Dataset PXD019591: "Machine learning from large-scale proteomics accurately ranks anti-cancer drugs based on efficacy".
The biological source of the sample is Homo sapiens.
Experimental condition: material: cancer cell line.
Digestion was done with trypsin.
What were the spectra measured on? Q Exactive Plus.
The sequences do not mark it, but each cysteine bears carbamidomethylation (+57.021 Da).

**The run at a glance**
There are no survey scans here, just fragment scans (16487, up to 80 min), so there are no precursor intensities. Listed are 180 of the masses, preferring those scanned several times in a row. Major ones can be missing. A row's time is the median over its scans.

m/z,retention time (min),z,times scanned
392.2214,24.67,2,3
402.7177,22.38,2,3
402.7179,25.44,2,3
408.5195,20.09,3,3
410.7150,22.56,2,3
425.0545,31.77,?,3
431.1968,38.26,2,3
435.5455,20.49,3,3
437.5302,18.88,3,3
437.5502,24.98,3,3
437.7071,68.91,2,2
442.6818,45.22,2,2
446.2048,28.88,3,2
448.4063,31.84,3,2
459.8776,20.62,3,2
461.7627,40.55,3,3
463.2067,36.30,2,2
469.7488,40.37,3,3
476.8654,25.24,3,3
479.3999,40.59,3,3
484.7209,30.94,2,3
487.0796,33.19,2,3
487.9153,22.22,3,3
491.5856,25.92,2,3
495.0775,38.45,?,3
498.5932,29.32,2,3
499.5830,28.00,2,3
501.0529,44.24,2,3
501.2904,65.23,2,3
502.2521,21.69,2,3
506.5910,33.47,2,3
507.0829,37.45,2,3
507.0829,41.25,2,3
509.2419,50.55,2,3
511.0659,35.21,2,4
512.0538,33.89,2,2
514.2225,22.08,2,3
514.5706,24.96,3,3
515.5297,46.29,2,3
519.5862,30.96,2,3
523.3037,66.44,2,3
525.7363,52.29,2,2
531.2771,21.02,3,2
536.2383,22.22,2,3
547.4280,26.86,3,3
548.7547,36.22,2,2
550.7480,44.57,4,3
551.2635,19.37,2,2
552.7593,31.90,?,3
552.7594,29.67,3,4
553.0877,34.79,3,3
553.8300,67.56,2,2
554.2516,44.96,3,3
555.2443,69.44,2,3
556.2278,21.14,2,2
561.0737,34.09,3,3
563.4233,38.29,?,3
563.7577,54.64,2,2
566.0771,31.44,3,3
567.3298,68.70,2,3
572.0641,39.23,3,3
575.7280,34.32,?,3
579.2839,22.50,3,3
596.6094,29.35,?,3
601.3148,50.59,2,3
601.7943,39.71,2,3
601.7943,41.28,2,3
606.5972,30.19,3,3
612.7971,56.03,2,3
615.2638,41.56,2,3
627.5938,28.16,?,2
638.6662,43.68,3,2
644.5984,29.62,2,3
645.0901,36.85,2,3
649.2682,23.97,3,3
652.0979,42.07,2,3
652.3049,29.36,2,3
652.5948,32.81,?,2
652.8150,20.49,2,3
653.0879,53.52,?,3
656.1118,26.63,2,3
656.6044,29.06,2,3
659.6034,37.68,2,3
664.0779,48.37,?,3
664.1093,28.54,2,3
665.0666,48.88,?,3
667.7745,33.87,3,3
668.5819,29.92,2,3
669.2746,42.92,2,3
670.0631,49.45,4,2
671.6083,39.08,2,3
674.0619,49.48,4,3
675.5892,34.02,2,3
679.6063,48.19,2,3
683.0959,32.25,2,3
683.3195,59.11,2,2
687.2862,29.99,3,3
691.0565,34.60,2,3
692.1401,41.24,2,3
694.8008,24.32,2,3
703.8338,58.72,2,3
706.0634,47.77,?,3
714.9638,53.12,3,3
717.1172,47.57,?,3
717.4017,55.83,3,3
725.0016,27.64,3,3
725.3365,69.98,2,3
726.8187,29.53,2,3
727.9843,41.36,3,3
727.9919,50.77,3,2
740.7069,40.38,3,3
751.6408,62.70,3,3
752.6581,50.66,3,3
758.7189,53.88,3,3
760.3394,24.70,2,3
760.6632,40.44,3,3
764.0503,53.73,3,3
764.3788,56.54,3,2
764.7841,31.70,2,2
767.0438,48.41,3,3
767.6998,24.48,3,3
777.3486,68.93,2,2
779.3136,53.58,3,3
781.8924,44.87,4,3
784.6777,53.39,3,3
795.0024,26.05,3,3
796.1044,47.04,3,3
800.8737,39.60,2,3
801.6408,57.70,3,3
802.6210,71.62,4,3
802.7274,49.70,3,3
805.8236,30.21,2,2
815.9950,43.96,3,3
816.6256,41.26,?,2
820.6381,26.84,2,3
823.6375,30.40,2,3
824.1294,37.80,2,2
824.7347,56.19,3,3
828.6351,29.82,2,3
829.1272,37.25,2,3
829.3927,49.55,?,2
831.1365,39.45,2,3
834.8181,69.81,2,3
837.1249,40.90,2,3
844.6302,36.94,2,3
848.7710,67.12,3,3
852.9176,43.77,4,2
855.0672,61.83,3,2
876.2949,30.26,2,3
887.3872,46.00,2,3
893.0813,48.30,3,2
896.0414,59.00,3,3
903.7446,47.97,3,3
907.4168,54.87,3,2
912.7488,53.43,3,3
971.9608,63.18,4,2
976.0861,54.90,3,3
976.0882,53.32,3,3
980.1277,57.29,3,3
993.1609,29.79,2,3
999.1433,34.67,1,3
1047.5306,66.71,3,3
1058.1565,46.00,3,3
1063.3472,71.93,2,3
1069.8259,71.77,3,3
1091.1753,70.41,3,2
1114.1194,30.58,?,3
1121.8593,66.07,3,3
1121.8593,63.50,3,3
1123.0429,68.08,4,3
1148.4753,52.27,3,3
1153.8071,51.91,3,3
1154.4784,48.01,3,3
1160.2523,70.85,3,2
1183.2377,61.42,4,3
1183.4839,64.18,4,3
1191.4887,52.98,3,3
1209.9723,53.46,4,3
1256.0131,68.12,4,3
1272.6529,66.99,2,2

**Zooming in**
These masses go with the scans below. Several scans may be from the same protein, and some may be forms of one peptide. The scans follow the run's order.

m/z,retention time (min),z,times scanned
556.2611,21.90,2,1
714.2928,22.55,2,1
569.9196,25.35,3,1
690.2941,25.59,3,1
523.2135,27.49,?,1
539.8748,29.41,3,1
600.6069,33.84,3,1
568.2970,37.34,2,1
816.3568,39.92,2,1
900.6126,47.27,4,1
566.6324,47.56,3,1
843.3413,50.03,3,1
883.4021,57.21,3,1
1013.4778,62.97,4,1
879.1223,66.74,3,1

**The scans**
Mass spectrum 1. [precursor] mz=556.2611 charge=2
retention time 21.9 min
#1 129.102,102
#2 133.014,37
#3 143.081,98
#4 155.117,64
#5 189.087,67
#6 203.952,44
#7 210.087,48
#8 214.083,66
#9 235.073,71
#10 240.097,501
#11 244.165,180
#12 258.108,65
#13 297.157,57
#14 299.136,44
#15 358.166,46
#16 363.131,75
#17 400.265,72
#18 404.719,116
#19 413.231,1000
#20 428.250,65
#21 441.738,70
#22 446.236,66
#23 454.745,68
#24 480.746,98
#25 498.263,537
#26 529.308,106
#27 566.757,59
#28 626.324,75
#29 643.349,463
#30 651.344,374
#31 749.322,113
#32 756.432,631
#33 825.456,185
Assignments:
  129.10 y1-H2O
  189.09 b2
  244.17 y2
  258.11 b3-H3PO4
  400.27 y3
  413.23 y7-H3PO4++
  529.31 y4
  626.32 y5-NH3
  643.35 y5
  756.43 y6
  825.46 y7-H3PO4
Interpretation: STS(ph)LNERPK
Confidence: very strong, 99%

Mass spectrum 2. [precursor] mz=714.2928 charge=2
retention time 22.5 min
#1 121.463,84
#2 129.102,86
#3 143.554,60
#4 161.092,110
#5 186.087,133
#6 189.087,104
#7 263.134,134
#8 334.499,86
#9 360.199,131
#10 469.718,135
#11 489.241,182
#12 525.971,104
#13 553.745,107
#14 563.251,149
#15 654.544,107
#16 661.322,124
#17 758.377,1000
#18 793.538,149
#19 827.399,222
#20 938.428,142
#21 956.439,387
Assignments:
  161.09 a2
  186.09 int GQ
  189.09 b2
  360.20 y3
  489.24 y4
  661.32 y6
  758.38 y7
  827.40 y8-H3PO4
  956.44 y9-H3PO4
Interpretation: STGQES(ph)PTAENAR
Confidence: very strong, 99%

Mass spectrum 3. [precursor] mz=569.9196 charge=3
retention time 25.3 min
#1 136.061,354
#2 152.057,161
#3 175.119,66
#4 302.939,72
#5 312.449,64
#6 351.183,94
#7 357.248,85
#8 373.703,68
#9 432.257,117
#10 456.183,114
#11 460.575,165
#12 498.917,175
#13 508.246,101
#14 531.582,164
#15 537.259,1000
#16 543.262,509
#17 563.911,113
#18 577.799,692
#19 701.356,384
Assignments:
  175.12 y1
  351.18 y7++
  432.26 y4
  456.18 b4-H3PO4
  537.26 precursor-H3PO4+++
  563.91 precursor-H2O+++
  577.80 y11++
  701.36 y7
Interpretation: DDRS(ph)PAREPGDVSAR
Confidence: strong, 90%

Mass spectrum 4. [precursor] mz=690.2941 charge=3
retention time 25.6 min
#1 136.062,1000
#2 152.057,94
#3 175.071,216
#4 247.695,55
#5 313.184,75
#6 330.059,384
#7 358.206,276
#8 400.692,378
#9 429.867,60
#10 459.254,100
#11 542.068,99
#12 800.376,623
Assignments:
  175.07 int SS
  358.21 y3
  400.69 y7++
  459.25 y4
  800.38 y7
Interpretation: DS(ph)PSKSSAEAQTPEDTPNK
Confidence: very weak, 30%
Not ruled out: DSPS(ph)KSSAEAQTPEDTPNK - very weak, 10%; DSPSKSS(ph)AEAQTPEDTPNK - very weak, 10%; DSPSKS(ph)SAEAQTPEDTPNK - very weak, 5%
Localization is not certain.

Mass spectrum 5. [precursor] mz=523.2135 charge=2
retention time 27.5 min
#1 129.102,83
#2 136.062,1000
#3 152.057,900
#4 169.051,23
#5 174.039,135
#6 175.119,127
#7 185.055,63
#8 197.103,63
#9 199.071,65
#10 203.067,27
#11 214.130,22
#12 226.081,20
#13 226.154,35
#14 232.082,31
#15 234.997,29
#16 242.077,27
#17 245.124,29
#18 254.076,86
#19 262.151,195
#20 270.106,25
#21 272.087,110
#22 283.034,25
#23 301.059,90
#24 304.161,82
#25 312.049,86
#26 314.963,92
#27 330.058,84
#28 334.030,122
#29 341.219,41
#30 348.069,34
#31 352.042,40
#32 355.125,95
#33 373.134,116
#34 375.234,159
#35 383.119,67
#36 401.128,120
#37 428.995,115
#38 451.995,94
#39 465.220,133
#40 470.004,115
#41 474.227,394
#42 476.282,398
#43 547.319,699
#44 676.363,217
Assignments:
  175.12 y1
  185.06 b2-H3PO4
  245.12 y2-NH3
  262.15 y2
  272.09 b3-H3PO4
  283.03 b2
  375.23 y3
  401.13 b4-H3PO4
  474.23 precursor-H3PO4++
  476.28 y4
  547.32 y5
  676.36 y6
Interpretation: S(ph)DSEATISR
Confidence: moderate, 70%
Not ruled out: SDS(ph)EATISR - very weak, 30%
Localization is not certain.

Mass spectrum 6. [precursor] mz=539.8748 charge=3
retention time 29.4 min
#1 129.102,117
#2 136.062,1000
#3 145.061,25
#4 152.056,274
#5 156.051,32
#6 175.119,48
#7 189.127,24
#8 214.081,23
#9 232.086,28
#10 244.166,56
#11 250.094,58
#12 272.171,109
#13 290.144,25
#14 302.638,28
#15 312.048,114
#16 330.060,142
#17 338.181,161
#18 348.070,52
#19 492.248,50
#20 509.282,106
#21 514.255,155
Assignments:
  145.06 b2
  175.12 y1
  214.08 b3-H2O
  492.25 y4
Interpretation: SGSYSGRS(ph)PS(ph)PYGR
Confidence: very weak, 10%
Not ruled out: SGS(ph)YSGRS(ph)PSPYGR - very weak, 10%; SGS(ph)YSGRSPS(ph)PYGR - very weak, 10%; SGSY(ph)SGRS(ph)PSPYGR - very weak, 5%
Localization is not certain.

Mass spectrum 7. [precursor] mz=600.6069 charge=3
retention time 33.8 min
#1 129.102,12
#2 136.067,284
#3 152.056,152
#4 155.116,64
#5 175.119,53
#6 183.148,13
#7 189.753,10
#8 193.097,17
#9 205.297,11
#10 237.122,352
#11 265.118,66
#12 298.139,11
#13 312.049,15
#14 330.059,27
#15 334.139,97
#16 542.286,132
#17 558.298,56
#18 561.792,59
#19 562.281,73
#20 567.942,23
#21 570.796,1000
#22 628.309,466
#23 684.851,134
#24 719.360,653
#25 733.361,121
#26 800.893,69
Assignments:
  175.12 y1
  237.12 a2
  265.12 b2
  334.14 b3-H3PO4
  542.29 y10++
  558.30 y5
  561.79 y11-H2O++
  562.28 y11-NH3++
  567.94 precursor-H3PO4+++
  570.80 y11++
  628.31 y12++
  684.85 y13++
  719.36 y14-H3PO4++
  800.89 y15-H3PO4++
Interpretation: TYS(ph)IDGPNASRPQSAR
Confidence: very strong, 99%

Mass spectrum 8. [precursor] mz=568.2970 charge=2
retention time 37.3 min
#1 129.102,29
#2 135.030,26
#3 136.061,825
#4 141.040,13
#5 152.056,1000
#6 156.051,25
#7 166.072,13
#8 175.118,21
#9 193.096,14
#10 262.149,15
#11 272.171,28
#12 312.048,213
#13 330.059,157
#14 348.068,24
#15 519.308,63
Assignments:
  175.12 y1
  272.17 y2
  519.31 precursor-H3PO4++
Interpretation: KGSLLPTS(ph)PR
Confidence: very weak, 30%
Not ruled out: KGS(ph)LLPTSPR - very weak, 20%; KGSLLPT(ph)SPR - very weak, 10%
Localization is not certain.

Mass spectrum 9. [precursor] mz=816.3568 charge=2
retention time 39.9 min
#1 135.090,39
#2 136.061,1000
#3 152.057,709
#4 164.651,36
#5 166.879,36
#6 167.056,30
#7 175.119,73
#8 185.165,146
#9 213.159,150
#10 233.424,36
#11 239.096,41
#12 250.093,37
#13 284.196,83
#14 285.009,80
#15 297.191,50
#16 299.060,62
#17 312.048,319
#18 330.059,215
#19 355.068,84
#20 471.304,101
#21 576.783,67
Assignments:
  175.12 y1
  185.17 a2
  213.16 b2
  284.20 b3
  471.30 y4
Interpretation: VIAIDS(ph)DAES(ph)PAKR
Confidence: strong, 90%

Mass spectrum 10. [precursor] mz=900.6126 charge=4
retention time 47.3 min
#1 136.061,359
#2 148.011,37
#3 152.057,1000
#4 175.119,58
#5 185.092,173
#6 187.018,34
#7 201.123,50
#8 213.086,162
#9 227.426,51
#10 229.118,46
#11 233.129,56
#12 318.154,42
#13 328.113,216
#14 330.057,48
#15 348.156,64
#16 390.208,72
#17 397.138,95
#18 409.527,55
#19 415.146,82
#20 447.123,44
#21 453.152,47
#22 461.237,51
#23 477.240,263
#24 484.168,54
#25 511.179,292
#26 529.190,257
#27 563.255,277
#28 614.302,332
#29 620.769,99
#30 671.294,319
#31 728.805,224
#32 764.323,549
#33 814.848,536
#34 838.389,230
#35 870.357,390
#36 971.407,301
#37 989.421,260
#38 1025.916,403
Assignments:
  175.12 y1
  185.09 a2
  201.12 int SL
  213.09 b2
  229.12 int LD
  328.11 b3
  348.16 int PYS
  390.21 y3
  397.14 b4-H2O
  415.15 b4
  461.24 int PYSL
  477.24 y4
  511.18 b5-H2O
  529.19 b5
  563.26 y10++
  614.30 y5
  620.77 y11++
  671.29 y12++
  728.81 y13++
  764.32 y14++
  814.85 y15++
  838.39 y7
  870.36 y16-NH3++
  971.41 b9-H2O
  989.42 b9
Interpretation: DPDSNPYSLLDNTES(ph)DQTADTDASESHHSTNR
Confidence: weak, 60%
Not ruled out: DPDSNPYSLLDNT(ph)ESDQTADTDASESHHSTNR - very weak, 35%
Localization is not certain.

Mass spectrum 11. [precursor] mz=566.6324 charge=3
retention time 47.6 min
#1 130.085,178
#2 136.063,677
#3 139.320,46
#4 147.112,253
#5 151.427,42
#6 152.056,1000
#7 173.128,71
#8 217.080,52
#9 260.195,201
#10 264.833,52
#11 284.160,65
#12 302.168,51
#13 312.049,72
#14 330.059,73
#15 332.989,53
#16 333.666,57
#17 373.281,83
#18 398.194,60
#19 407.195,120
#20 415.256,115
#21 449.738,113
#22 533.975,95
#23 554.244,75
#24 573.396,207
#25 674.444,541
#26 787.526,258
Assignments:
  130.09 y1-NH3
  147.11 y1
  260.20 y2
  284.16 int ITS-H2O
  302.17 int ITS
  373.28 y3
  407.20 b7-H3PO4++
  415.26 int ITSI
  533.98 precursor-H3PO4+++
  554.24 b9-H2O++
  573.40 y5
  674.44 y6
  787.53 y7
Interpretation: NKRDS(ph)TEITSILLK
Confidence: weak, 60%
Not ruled out: NKRDST(ph)EITSILLK - very weak, 25%
Localization is not certain.

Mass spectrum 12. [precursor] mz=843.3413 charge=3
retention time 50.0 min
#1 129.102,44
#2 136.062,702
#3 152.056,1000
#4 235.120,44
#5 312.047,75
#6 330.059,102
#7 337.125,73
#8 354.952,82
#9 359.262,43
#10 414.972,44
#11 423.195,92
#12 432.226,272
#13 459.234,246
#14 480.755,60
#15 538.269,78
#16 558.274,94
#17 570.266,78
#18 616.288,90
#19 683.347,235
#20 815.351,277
Assignments:
  129.10 y1-H2O
  423.20 b4
  432.23 y4
  459.23 b8++
  538.27 b10++
  558.27 y6-H3PO4
  570.27 b5
  616.29 b12-H2O++
  683.35 b6
  815.35 y8-H3PO4
Interpretation: DGLHFLPHASSSAQS(ph)PCGS(ph)PGMK
Confidence: weak, 55%
Not ruled out: DGLHFLPHASS(ph)SAQSPCGS(ph)PGMK - very weak, 15%; DGLHFLPHASSS(ph)AQSPCGS(ph)PGMK - very weak, 10%; DGLHFLPHAS(ph)SSAQSPCGS(ph)PGMK - very weak, 5%
Localization is not certain.

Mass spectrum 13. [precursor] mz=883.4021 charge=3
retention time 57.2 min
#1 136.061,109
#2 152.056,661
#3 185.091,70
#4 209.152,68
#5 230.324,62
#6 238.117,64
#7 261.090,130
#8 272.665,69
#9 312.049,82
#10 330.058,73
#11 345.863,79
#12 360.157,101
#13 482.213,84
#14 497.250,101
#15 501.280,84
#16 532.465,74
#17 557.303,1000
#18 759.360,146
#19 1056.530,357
Assignments:
  185.09 int SP
  261.09 b2
  360.16 b3
  557.30 y5
  759.36 y7
  1056.53 y10
Interpretation: MEVLS(ph)PASPGGLSDGNPSLSDPSTPR
Confidence: very weak, 30%
Not ruled out: MEVLSPAS(ph)PGGLSDGNPSLSDPSTPR - very weak, 25%; MEVLSPASPGGLS(ph)DGNPSLSDPSTPR - very weak, 5%
Localization is not certain.

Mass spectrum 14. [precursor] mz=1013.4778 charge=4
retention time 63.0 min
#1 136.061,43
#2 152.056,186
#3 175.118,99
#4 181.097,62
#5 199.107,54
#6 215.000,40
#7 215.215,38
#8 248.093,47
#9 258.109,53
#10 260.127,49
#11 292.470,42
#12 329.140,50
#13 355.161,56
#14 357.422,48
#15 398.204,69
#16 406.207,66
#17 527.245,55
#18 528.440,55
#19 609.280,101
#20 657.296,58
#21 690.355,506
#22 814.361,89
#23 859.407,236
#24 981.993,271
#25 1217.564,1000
Assignments: nothing assigned
Interpretation: no reliable match

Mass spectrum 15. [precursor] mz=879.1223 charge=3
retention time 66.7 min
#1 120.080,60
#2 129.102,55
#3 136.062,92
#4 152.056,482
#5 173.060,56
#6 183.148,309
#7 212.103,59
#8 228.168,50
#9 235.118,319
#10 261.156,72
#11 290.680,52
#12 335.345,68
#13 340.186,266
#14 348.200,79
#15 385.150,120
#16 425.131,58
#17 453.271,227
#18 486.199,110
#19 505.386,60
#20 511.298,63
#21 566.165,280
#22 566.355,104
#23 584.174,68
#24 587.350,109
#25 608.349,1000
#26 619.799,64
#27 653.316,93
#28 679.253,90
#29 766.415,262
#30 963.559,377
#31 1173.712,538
Assignments:
  120.08 imm. F
  129.10 y1-H2O
  212.10 int PN
  235.12 int PH
  261.16 y2
  340.19 int PIE
  348.20 int IPH
  385.15 b4-H3PO4
  453.27 int IPIE
  486.20 b5-H3PO4
  511.30 y4
  566.17 b5-H2O
  566.36 int PIELI
  584.17 b5
  587.35 y10++
  608.35 y5
  679.25 b6-H2O
  963.56 y8
  1173.71 y10
Interpretation: (pyro)-QGS(ph)FTIEKPSPNIPIELIPHINK
Confidence: moderate, 70%
Not ruled out: (pyro)-QGSFT(ph)IEKPSPNIPIELIPHINK - very weak, 10%; (pyro)-QGSFTIEKPS(ph)PNIPIELIPHINK - very weak, 5%
Localization is not certain.

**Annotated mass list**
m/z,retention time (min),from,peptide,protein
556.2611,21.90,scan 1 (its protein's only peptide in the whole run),STS(ph)LNERPK,TSC2 (rests on one peptide)
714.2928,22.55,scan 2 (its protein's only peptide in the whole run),STGQES(ph)PTAENAR,LAS1L (rests on one peptide)
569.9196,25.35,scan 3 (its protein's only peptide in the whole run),DDRS(ph)PAREPGDVSAR,IQCJ-SCHIP1 (or a close relative) (rests on one peptide)
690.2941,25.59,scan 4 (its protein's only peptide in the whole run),DS(ph)PSKSSAEAQTPEDTPNK (only a guess),"TGOLN2, if the peptide is right (rests on one peptide)"
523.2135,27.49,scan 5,S(ph)DSEATISR (site uncertain),CEP170
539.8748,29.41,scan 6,SGSYSGRS(ph)PS(ph)PYGR (only a guess),"CDK12, if the peptide is right"
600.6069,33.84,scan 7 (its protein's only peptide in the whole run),TYS(ph)IDGPNASRPQSAR,ERBIN (rests on one peptide)
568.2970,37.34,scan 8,KGSLLPTS(ph)PR (only a guess),"BRD8 (or a close relative), if the peptide is right"
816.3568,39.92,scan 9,VIAIDS(ph)DAES(ph)PAKR,RBL1
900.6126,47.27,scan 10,DPDSNPYSLLDNTES(ph)DQTADTDASESHHSTNR (site uncertain),FXR1
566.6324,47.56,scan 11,NKRDS(ph)TEITSILLK (site uncertain),HACE1
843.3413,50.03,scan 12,DGLHFLPHASSSAQS(ph)PCGS(ph)PGMK (site uncertain),CCDC88A
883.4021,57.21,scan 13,MEVLS(ph)PASPGGLSDGNPSLSDPSTPR (only a guess),"MSANTD2, if the peptide is right"
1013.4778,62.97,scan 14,no label,-
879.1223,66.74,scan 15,(pyro)-QGS(ph)FTIEKPSPNIPIELIPHINK (site uncertain),CEP170

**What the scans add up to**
- Scans 5 and 15: 2 peptides of Centrosomal protein of 170 kDa (CEP170, Q5SW79). These scans cover residues 836-858 and 1165-1173 of its 1584 residues.